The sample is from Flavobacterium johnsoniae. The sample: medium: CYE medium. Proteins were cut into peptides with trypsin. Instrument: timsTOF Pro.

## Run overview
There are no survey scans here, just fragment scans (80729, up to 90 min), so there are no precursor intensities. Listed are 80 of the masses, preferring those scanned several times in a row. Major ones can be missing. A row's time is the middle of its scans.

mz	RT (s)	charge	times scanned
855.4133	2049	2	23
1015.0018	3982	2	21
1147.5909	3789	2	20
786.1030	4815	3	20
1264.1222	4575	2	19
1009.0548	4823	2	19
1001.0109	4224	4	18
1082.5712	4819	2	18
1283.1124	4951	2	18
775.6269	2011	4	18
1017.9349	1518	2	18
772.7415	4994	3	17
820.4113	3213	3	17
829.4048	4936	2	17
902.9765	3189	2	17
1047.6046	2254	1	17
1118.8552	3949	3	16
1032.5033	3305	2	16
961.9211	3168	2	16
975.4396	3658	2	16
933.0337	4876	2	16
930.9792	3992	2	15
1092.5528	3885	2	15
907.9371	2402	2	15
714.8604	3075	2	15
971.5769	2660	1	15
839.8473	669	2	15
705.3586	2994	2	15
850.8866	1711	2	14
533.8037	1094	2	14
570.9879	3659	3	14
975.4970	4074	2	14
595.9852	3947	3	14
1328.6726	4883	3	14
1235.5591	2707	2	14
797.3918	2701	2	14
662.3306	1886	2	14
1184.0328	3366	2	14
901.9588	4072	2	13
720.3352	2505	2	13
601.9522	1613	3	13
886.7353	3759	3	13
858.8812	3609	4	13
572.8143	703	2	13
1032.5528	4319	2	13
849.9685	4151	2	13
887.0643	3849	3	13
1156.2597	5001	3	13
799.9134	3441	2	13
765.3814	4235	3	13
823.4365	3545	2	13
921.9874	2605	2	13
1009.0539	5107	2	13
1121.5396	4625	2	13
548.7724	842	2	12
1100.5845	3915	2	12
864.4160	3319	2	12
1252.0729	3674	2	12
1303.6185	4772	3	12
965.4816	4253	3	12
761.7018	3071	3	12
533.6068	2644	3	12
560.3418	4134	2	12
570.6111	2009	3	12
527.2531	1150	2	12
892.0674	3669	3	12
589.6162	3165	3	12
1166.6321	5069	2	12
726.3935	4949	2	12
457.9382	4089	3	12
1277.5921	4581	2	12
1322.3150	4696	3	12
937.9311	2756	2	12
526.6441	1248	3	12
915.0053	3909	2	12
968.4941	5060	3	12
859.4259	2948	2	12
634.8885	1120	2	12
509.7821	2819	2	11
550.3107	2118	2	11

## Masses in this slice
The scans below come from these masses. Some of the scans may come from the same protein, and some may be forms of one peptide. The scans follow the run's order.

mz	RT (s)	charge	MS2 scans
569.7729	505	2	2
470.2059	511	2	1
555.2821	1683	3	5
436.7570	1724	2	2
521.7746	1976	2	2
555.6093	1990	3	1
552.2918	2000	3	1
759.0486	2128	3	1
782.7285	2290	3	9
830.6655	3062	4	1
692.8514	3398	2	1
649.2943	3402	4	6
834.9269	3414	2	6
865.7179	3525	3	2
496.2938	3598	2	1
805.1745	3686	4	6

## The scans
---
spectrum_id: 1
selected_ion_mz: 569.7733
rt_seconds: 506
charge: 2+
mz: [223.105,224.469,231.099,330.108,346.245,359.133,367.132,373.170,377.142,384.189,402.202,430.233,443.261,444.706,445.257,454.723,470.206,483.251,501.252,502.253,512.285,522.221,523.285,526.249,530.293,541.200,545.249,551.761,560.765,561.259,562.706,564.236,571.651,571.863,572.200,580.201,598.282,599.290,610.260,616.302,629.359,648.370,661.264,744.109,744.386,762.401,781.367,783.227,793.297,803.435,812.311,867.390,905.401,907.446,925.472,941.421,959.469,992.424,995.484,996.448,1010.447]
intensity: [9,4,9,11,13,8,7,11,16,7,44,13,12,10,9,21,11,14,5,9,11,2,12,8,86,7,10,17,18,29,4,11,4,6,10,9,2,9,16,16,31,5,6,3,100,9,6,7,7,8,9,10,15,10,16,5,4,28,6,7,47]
Annotated peaks: nothing assigned
Peptide call: no reliable match

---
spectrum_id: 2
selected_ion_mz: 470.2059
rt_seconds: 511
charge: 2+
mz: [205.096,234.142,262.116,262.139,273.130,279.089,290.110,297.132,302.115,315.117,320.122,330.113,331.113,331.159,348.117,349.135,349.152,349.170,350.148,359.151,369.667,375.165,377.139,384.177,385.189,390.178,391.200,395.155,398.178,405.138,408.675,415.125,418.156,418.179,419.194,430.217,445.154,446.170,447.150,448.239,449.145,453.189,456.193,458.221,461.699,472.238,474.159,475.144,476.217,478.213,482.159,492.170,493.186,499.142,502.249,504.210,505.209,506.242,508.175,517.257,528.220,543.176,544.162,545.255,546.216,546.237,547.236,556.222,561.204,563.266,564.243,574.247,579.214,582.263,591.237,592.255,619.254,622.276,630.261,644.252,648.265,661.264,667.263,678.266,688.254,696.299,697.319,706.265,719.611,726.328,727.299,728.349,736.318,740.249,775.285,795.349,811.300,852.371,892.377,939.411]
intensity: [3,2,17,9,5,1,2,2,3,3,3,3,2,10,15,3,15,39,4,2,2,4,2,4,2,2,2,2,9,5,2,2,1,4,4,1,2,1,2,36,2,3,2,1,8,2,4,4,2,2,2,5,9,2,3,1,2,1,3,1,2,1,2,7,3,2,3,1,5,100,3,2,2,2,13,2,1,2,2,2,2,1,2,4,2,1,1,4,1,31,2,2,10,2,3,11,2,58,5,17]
Annotated peaks:
* 262.14 = y2
* 349.17 = y3
* 448.24 = y4
* 563.27 = y5
* 726.33 = y6
* 795.35 = y7
* 398.18 = y7(2+)
* 852.37 = y8
* 492.17 = b5
* 591.24 = b6
* 678.27 = b7
* 331.16 = y3-H2O
* 545.26 = y5-H2O
* 546.24 = y5-NH3
* 273.13 = y5-H2O(2+)
* 418.18 = y8-NH3(2+)
* 474.16 = b5-H2O
* 775.29 = b8-H2O
* 290.11 = int. GS[Dehydrated]Y
* 348.12 = int. S[Dehydrated]YD
* 405.14 = int. GS[Dehydrated]YD
Peptide call: SGS[Dehydrated]YDVSDK
Probability correct: 0.90
Runners-up: n/a

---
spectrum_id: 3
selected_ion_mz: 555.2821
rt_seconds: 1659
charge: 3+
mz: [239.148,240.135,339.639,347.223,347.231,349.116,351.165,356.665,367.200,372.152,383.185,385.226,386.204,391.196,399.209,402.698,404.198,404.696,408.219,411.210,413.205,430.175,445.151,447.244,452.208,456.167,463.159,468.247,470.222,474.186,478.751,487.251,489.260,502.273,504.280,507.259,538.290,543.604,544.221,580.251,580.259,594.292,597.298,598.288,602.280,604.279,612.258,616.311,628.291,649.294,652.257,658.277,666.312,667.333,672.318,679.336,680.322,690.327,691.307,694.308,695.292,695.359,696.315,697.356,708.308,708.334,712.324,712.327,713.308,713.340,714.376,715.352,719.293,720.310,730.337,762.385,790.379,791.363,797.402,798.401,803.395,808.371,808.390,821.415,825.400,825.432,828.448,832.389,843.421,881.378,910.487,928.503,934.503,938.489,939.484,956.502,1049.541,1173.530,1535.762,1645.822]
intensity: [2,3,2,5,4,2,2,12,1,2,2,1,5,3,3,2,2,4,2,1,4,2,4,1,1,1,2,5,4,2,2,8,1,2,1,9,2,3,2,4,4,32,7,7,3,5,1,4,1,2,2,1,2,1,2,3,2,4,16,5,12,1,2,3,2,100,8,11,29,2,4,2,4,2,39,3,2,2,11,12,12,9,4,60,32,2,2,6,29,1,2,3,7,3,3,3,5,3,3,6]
Annotated peaks:
* 347.23 = y3
* 507.26 = y4
* 594.29 = y5
* 708.33 = y6
* 821.42 = y7
* 411.21 = y7(2+)
* 934.50 = y8
* 1049.54 = y9
* 1535.76 = y13
* 386.20 = b3
* 487.25 = b4
* 730.34 = b6
* 843.42 = b7
* 956.50 = b8
* 478.75 = b8(2+)
* 690.33 = y6-H2O
* 691.31 = y6-NH3
* 803.40 = y7-H2O
* 402.70 = y7-NH3(2+)
* 239.15 = b2-H2O
* 240.14 = b2-NH3
* 470.22 = b4-NH3
* 597.30 = b5-H2O
* 598.29 = b5-NH3
* 712.33 = b6-H2O
* 713.31 = b6-NH3
* 356.67 = b6-H2O(2+)
* 825.40 = b7-H2O
* 413.21 = b7-H2O(2+)
* 938.49 = b8-H2O
* 939.48 = b8-NH3
* 349.12 = int. SC[Carbamidomethyl]T
* 463.16 = int. NSC[Carbamidomethyl]T
* 474.19 = int. ETQD
Peptide call: QKETQDLLNSC[Carbamidomethyl]TVK
Probability correct: 0.99
Runners-up: n/a

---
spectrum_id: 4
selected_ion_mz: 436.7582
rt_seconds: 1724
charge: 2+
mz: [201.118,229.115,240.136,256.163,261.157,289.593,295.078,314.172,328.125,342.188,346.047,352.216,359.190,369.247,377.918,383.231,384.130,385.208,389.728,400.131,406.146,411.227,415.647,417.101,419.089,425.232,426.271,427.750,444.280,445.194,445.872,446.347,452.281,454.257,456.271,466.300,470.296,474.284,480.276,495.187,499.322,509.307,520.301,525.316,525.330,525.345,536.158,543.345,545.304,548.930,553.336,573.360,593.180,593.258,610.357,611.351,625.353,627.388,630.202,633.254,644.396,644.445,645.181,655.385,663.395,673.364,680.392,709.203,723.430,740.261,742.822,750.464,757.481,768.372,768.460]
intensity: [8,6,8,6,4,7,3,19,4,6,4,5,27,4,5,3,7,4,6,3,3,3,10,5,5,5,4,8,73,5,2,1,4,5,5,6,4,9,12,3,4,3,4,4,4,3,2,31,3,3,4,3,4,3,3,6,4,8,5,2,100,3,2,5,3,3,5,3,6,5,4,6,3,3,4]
Annotated peaks:
* 444.28 = y4
* 543.35 = y5
* 644.40 = y6
* 757.48 = y7
* 229.12 = b2
* 314.17 = y3-NH3
* 426.27 = y4-H2O
* 525.35 = y5-H2O
* 411.23 = b4-H2O
* 625.35 = b6-H2O
* 427.75 = precursor-H2O(2+)
Peptide call: DLTVLTT[Dehydrated]K
Probability correct: 0.50
Runners-up: DLTVLT[Dehydrated]TK, 0.35
Same sequence; the site is what is uncertain.

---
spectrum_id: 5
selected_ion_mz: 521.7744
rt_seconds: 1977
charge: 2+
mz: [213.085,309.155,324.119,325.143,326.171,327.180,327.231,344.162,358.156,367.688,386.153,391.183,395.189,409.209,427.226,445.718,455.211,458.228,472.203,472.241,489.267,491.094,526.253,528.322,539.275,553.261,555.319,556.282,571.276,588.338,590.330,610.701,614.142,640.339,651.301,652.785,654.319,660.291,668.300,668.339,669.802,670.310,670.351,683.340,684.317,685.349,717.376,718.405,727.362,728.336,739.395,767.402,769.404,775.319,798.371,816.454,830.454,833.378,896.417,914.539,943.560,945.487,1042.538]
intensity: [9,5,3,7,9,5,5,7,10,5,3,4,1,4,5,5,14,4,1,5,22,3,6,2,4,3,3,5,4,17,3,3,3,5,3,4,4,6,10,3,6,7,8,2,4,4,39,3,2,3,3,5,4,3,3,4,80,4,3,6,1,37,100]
Annotated peaks:
* 489.27 = y4
* 588.34 = y5
* 717.38 = y6
* 830.45 = y7
* 945.49 = y8
* 213.09 = b2
* 326.17 = b3
* 455.21 = b4
* 767.40 = b7
* 472.24 = y4-NH3
* 651.30 = b6-NH3
* 739.40 = a7
* 1042.54 = precursor
Peptide call: PDIEVNVEK
Probability correct: 0.99
Runners-up: n/a

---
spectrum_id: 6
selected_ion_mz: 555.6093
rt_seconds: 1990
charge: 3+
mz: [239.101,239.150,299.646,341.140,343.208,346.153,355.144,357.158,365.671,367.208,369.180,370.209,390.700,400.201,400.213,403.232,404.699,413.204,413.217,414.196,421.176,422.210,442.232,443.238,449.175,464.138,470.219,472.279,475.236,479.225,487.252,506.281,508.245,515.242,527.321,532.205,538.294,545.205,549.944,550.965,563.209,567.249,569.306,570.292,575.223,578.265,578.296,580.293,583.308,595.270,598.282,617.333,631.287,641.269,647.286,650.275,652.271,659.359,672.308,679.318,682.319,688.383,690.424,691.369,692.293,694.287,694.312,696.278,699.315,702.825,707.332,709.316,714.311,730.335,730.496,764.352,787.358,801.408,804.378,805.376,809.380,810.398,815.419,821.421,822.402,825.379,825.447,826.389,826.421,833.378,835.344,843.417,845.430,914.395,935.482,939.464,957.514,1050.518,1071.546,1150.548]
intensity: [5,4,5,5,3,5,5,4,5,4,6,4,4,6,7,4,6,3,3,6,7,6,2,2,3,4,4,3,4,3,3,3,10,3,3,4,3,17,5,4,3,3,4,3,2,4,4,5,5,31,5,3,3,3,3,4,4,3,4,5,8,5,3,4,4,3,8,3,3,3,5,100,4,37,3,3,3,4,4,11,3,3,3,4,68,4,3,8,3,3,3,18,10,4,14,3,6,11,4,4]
Annotated peaks: nothing assigned
Peptide call: unassigned

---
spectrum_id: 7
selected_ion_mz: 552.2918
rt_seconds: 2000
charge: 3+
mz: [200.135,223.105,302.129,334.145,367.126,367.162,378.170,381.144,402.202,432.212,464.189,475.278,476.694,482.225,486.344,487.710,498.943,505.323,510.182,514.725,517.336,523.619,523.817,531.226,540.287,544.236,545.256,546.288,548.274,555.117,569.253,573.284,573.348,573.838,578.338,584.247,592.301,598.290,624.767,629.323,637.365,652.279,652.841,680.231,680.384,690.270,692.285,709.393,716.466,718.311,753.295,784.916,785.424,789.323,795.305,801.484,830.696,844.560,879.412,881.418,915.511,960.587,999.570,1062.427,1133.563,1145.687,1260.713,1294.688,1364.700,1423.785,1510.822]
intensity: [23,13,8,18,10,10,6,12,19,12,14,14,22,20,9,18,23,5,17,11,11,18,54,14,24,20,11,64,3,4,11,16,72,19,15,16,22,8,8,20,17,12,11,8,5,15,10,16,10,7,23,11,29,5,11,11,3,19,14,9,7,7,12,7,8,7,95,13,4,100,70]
Annotated peaks:
* 517.34 = y5
* 716.47 = y7
* 844.56 = y8
* 523.82 = y10(2+)
* 1145.69 = y11
* 573.35 = y11(2+)
* 1260.71 = y12
* 1423.79 = y13
* 1510.82 = y14
* 510.18 = b5
* 546.29 = precursor-H2O(3+)
Peptide call: SGSYDVSDKAKSVLAK
Probability correct: 0.99
Runners-up: n/a

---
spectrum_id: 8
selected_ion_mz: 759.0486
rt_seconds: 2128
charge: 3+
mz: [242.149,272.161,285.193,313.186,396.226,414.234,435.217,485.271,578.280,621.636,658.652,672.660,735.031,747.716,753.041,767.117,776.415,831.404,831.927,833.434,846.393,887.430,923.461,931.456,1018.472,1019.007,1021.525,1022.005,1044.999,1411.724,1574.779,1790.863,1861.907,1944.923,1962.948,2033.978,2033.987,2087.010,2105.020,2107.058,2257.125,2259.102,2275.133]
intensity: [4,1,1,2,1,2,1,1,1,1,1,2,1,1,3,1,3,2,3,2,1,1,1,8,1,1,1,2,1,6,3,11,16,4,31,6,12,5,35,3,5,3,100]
Annotated peaks:
* 435.22 = y4
* 776.42 = y7
* 1411.72 = y12
* 1574.78 = y13
* 831.40 = y14(2+)
* 1790.86 = y15
* 1861.91 = y16
* 931.46 = y16(2+)
* 1962.95 = y17
* 2033.99 = y18
* 2105.02 = y19
* 242.15 = b3
* 313.19 = b4
* 414.23 = b5
* 485.27 = b6
* 1944.92 = y17-H2O
* 2087.01 = y19-H2O
* 396.23 = b5-H2O
* 846.39 = b9-H2O
* 285.19 = a4
* 753.04 = precursor-H2O(3+)
* 2275.13 = precursor
Peptide call: GLAATAESYKQHNQDLINSSK
Probability correct: 0.99
Runners-up: n/a

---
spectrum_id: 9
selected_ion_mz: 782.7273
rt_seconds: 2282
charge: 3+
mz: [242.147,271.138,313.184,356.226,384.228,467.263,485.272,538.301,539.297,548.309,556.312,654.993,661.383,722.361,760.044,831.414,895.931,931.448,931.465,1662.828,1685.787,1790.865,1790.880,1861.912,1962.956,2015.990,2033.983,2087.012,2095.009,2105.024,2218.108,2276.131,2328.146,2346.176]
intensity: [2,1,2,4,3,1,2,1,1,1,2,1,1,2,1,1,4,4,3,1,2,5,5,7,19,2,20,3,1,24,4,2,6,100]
Relative to scan 8, this peptide measures about 71.04 Da heavier. Recurring here: that scan's y14(2+), y15, y16, y16(2+), y17, y18 and y19. Shifted by that mass: that scan's b3 to 313.18 (b4 here), b4 to 384.23 (b5 here), b5 to 485.27 (b6 here), b6 to 556.31 (b7 here).
Annotated peaks:
* 548.31 = y5
* 661.38 = y6
* 831.41 = y14(2+)
* 1790.87 = y15
* 895.93 = y15(2+)
* 1861.91 = y16
* 931.45 = y16(2+)
* 1962.96 = y17
* 2033.98 = y18
* 2105.02 = y19
* 2218.11 = y20
* 242.15 = b3
* 313.18 = b4
* 384.23 = b5
* 485.27 = b6
* 556.31 = b7
* 1685.79 = b16
* 2015.99 = y18-H2O
* 2087.01 = y19-H2O
* 467.26 = b6-H2O
* 538.30 = b7-H2O
* 2095.01 = b20-H2O
* 356.23 = a5
* 2346.18 = precursor
Peptide call: AGLAATAESYKQHNQDLINSSK
Probability correct: 0.90
Runners-up: n/a

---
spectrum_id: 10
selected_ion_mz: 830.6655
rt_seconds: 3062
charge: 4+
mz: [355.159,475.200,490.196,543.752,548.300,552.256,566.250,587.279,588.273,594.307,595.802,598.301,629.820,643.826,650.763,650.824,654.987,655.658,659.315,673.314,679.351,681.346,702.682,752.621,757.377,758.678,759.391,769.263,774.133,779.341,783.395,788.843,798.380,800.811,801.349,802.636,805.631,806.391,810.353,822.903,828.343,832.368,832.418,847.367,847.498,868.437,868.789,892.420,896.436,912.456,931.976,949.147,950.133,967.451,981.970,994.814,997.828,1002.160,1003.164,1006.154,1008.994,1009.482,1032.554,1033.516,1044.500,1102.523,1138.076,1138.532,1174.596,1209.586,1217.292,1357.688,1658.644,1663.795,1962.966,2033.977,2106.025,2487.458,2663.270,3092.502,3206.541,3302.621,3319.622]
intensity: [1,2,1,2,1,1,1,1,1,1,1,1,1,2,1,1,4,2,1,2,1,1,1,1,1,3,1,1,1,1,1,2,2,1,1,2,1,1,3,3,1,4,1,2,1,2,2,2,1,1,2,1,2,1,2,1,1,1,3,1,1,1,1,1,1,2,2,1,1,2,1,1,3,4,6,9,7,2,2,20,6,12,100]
Compared with scan 9, the neutral mass is about 973.47 Da heavier. The peaks in common include that scan's y5, y17 and y18. Moved by the same mass: that scan's b5 to 1357.69 (b13 here).
Annotated peaks:
* 548.30 = y5
* 1962.97 = y17
* 981.97 = y17(2+)
* 654.99 = y17(3+)
* 2033.98 = y18
* 1138.08 = y21(2+)
* 868.44 = y24(3+)
* 949.15 = y26(3+)
* 3092.50 = y28
* 3206.54 = y29
* 475.20 = b4
* 588.27 = b5
* 1102.52 = b10
* 643.83 = b12(2+)
* 1357.69 = b13
* 679.35 = b13(2+)
* 759.39 = y7-NH3
* 1138.53 = y10-NH3
* 822.90 = y14-NH3(2+)
* 1008.99 = y18-NH3(2+)
* 1044.50 = y19-NH3(2+)
* 828.34 = b7-H2O
* 3319.62 = precursor
* 490.20 = int. SC[Carbamidomethyl]LE
Peptide call: LNSC[Carbamidomethyl]LEEKAGLAATAESYKQHNQDLINSSK
Probability correct: 0.90
Runners-up: n/a

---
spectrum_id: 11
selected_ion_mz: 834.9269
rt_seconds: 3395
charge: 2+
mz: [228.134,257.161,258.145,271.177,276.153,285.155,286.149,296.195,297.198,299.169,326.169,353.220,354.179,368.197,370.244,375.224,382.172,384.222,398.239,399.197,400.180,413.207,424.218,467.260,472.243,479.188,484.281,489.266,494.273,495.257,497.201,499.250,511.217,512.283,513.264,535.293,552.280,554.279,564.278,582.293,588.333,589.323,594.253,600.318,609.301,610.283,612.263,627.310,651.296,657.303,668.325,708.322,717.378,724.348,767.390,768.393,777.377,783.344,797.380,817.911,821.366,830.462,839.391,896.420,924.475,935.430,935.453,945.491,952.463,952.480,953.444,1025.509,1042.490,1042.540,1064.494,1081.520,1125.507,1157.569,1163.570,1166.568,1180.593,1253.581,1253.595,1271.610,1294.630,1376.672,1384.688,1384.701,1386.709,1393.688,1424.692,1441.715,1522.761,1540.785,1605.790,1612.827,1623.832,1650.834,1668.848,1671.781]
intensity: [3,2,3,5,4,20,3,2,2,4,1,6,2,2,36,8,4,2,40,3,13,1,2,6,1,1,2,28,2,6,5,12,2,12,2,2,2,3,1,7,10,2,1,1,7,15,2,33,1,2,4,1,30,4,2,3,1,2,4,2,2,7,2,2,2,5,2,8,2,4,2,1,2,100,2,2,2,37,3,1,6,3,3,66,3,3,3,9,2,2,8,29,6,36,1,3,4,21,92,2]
Relative to scan 5, this peptide measures about 626.31 Da heavier. The peaks in common include scan 5's y4, y5, y6, y7 and y8. Shifted by that mass: that scan's b2 to 839.39 (b9 here), b3 to 952.48 (b10 here), b4 to 1081.52 (b11 here), b7 to 1393.69 (b14 here).
Annotated peaks:
* 276.15 = y2
* 375.22 = y3
* 489.27 = y4
* 588.33 = y5
* 717.38 = y6
* 830.46 = y7
* 945.49 = y8
* 1042.54 = y9
* 1157.57 = y10
* 1271.61 = y11
* 1384.70 = y12
* 1441.72 = y13
* 1540.79 = y14
* 228.13 = b3
* 285.16 = b4
* 398.24 = b5
* 512.28 = b6
* 627.31 = b7
* 839.39 = b9
* 952.48 = b10
* 1081.52 = b11
* 1180.59 = b12
* 1294.63 = b13
* 1393.69 = b14
* 258.15 = y2-H2O
* 472.24 = y4-NH3
* 1025.51 = y9-NH3
* 513.26 = y9-NH3(2+)
* 1253.60 = y11-H2O
* 1424.69 = y13-NH3
* 494.27 = b6-H2O
* 495.26 = b6-NH3
* 609.30 = b7-H2O
* 610.28 = b7-NH3
* 935.45 = b10-NH3
* 1064.49 = b11-NH3
* 1163.57 = b12-NH3
* 1376.67 = b14-NH3
* 257.16 = a4
* 370.24 = a5
* 924.48 = a10
* 1668.85 = precursor
* 326.17 = int. PDI
* 384.22 = int. VGIN
* 400.18 = int. GIND
* 554.28 = int. PDIEV
* 668.33 = int. PDIEVN
Peptide call: GAVGINDPDIEVNVEK
Probability correct: 0.99
Runners-up: n/a

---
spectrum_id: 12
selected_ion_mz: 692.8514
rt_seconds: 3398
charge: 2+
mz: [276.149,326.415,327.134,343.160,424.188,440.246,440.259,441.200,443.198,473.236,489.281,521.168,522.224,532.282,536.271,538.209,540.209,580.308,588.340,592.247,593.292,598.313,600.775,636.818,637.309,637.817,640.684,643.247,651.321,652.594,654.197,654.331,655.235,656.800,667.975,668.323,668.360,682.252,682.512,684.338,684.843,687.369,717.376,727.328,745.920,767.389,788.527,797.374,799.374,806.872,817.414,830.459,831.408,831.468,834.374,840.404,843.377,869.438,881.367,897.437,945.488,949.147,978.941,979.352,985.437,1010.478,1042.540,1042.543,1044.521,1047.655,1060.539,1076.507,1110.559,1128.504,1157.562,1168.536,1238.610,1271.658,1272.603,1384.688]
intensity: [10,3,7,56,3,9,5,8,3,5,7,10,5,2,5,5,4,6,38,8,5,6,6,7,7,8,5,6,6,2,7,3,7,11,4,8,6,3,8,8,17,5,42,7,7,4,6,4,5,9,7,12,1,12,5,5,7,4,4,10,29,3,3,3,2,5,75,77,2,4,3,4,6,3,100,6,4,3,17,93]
Compared with scan 11, this peptide measures about 284.15 Da lighter. Recurring here: that scan's y5, y6, y7, y8, y9 and y10. Shifted by that mass: that scan's b7 to 343.16 (b3 here), b10 to 668.32 (b6 here), b11 to 797.37 (b7 here), b13 to 1010.48 (b9 here).
Annotated peaks:
* 588.34 = y5
* 717.38 = y6
* 830.46 = y7
* 945.49 = y8
* 1042.54 = y9
* 1157.56 = y10
* 343.16 = b3
* 668.32 = b6
* 797.37 = b7
* 1010.48 = b9
* 538.21 = b5-NH3
* 684.34 = precursor-NH3(2+)
* 1384.69 = precursor
* 441.20 = int. DPDI
* 831.47 = y7 M+1
Peptide call: INDPDIEVNVEK
Probability correct: 0.99
Runners-up: n/a

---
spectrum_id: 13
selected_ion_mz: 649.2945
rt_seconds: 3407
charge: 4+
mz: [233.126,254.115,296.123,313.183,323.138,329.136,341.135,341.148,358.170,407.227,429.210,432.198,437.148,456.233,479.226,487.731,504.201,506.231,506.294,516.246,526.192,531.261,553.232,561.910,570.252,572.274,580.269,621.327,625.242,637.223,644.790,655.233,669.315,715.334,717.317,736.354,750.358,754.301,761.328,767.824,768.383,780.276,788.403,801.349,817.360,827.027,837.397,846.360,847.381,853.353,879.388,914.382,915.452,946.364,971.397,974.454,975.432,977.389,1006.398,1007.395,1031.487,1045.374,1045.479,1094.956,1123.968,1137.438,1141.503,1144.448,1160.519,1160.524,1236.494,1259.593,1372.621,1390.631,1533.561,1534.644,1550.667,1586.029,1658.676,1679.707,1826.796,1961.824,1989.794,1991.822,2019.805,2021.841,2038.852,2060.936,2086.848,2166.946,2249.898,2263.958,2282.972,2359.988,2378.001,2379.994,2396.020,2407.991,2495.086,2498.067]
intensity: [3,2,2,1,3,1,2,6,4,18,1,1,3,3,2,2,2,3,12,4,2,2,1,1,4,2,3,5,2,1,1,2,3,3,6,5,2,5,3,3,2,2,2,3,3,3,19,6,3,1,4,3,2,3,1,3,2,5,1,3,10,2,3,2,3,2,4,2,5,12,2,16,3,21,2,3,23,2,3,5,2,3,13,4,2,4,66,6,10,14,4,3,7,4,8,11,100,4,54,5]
Annotated peaks:
* 407.23 = y3
* 506.29 = y4
* 621.33 = y5
* 736.35 = y6
* 837.40 = y7
* 974.45 = y8
* 487.73 = y8(2+)
* 1031.49 = y9
* 516.25 = y9(2+)
* 1160.52 = y10
* 1259.59 = y11
* 1390.63 = y12
* 1550.67 = y13
* 1679.71 = y14
* 1826.80 = y15
* 971.40 = y16(2+)
* 2038.85 = y17
* 2166.95 = y18
* 1141.50 = y19(2+)
* 761.33 = y19(3+)
* 2396.02 = y20
* 2495.09 = y21
* 313.18 = b3
* 768.38 = b7
* 915.45 = b8
* 879.39 = b15(2+)
* 479.23 = y8-NH3(2+)
* 1372.62 = y12-H2O
* 2021.84 = y17-NH3
* 2263.96 = y19-H2O
* 2378.00 = y20-H2O
* 644.79 = precursor-H2O(4+)
* 358.17 = int. NDK
* 437.15 = int. FEC[Carbamidomethyl]
Peptide call: VVNDKPDFEC[Carbamidomethyl]MVEGHTDDVPYK
Probability correct: 0.99
Runners-up: n/a

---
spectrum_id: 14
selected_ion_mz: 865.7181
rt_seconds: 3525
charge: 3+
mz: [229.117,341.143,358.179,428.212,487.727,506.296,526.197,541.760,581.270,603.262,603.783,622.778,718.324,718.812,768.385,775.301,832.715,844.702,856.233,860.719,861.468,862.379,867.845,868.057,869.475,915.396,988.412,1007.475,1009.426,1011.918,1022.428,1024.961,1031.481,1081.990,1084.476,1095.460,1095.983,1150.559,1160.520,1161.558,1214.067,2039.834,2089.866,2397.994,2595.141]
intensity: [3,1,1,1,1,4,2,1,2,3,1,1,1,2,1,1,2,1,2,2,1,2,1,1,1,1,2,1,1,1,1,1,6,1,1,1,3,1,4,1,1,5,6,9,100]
Annotated peaks: nothing assigned
Peptide call: no confident match

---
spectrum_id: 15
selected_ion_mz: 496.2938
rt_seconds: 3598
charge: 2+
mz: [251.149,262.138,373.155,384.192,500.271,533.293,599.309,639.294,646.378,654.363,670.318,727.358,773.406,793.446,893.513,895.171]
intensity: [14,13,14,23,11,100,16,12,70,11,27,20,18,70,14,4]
Annotated peaks:
* 262.14 = y2
* 533.29 = y5
* 646.38 = y6
* 793.45 = y7
Peptide call: VVFISIADK
Probability correct: 0.99
Runners-up: n/a

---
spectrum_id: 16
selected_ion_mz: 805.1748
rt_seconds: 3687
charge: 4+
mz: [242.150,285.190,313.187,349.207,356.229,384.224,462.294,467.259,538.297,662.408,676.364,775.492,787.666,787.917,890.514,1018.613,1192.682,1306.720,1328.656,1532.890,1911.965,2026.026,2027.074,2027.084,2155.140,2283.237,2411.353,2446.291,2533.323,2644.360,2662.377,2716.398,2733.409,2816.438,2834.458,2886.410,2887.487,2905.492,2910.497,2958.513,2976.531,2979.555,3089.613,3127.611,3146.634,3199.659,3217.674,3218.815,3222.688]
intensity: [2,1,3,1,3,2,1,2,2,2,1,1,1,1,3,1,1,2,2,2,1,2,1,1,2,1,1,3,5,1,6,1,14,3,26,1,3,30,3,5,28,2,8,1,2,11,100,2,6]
Against scan 9, the neutral mass is about 871.51 Da heavier. Shared peaks include scan 9's b3, b4 and b5. Moved by the same mass: that scan's y6 to 1532.89 (y14 here), y15 to 2662.38 (y23 here), y16 to 2733.41 (y24 here), y17 to 2834.46 (y25 here), y18 to 2905.49 (y26 here).
Annotated peaks:
* 349.21 = y3
* 462.29 = y4
* 662.41 = y6
* 775.49 = y7
* 890.51 = y8
* 1018.61 = y9
* 1192.68 = y11
* 1306.72 = y12
* 1532.89 = y14
* 2027.07 = y18
* 676.36 = y18(3+)
* 2155.14 = y19
* 2283.24 = y20
* 2446.29 = y21
* 2533.32 = y22
* 2662.38 = y23
* 2733.41 = y24
* 2834.46 = y25
* 2905.49 = y26
* 2976.53 = y27
* 3089.61 = y28
* 3146.63 = y29
* 242.15 = b3
* 313.19 = b4
* 384.22 = b5
* 1328.66 = b13
* 1911.97 = b18
* 2644.36 = y23-H2O
* 2716.40 = y24-NH3
* 2816.44 = y25-H2O
* 2887.49 = y26-H2O
* 2958.51 = y27-H2O
* 467.26 = b6-H2O
* 538.30 = b7-H2O
* 285.19 = a4
* 356.23 = a5
* 3217.67 = precursor
Peptide call: AGLAATAESYKQHNQDLINSSKDLTVLTTK
Probability correct: 0.99
Runners-up: n/a

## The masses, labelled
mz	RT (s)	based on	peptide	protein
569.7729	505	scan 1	no label	-
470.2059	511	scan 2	SGS[Dehydrated]YDVSDK	Chemotaxis protein MotB (A0A1M5SNU0)
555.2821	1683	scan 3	QKETQDLLNSC[Carbamidomethyl]TVK	Chemotaxis protein MotB (A0A1M5SNU0)
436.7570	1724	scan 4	DLTVLTT[Dehydrated]K (site uncertain)	Chemotaxis protein MotB (A0A1M5SNU0)
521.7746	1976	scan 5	PDIEVNVEK	Chemotaxis protein MotB (A0A1M5SNU0)
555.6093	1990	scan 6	no label	-
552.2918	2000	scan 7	SGSYDVSDKAKSVLAK	Chemotaxis protein MotB (A0A1M5SNU0)
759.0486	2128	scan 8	GLAATAESYKQHNQDLINSSK	Chemotaxis protein MotB (A0A1M5SNU0)
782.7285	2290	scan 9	AGLAATAESYKQHNQDLINSSK	Chemotaxis protein MotB (A0A1M5SNU0)
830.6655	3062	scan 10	LNSC[Carbamidomethyl]LEEKAGLAATAESYKQHNQDLINSSK	Chemotaxis protein MotB (A0A1M5SNU0)
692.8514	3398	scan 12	INDPDIEVNVEK	Chemotaxis protein MotB (A0A1M5SNU0)
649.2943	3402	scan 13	VVNDKPDFEC[Carbamidomethyl]MVEGHTDDVPYK	Chemotaxis protein MotB (A0A1M5SNU0)
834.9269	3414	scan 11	GAVGINDPDIEVNVEK	Chemotaxis protein MotB (A0A1M5SNU0)
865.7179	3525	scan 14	no label	-
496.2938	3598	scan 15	VVFISIADK	Chemotaxis protein MotB (A0A1M5SNU0)
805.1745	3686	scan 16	AGLAATAESYKQHNQDLINSSKDLTVLTTK	Chemotaxis protein MotB (A0A1M5SNU0)

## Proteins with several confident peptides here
- Scans 2, 3, 4, 5, 7, 8, 9, 10, 11, 12, 13, 15 and 16: 13 peptides of Chemotaxis protein MotB (SAMN05444388_11065, A0A1M5SNU0). These scans cover residues 30-81, 123-138, 140-148, 153-168 and 172-193 of its 277 residues.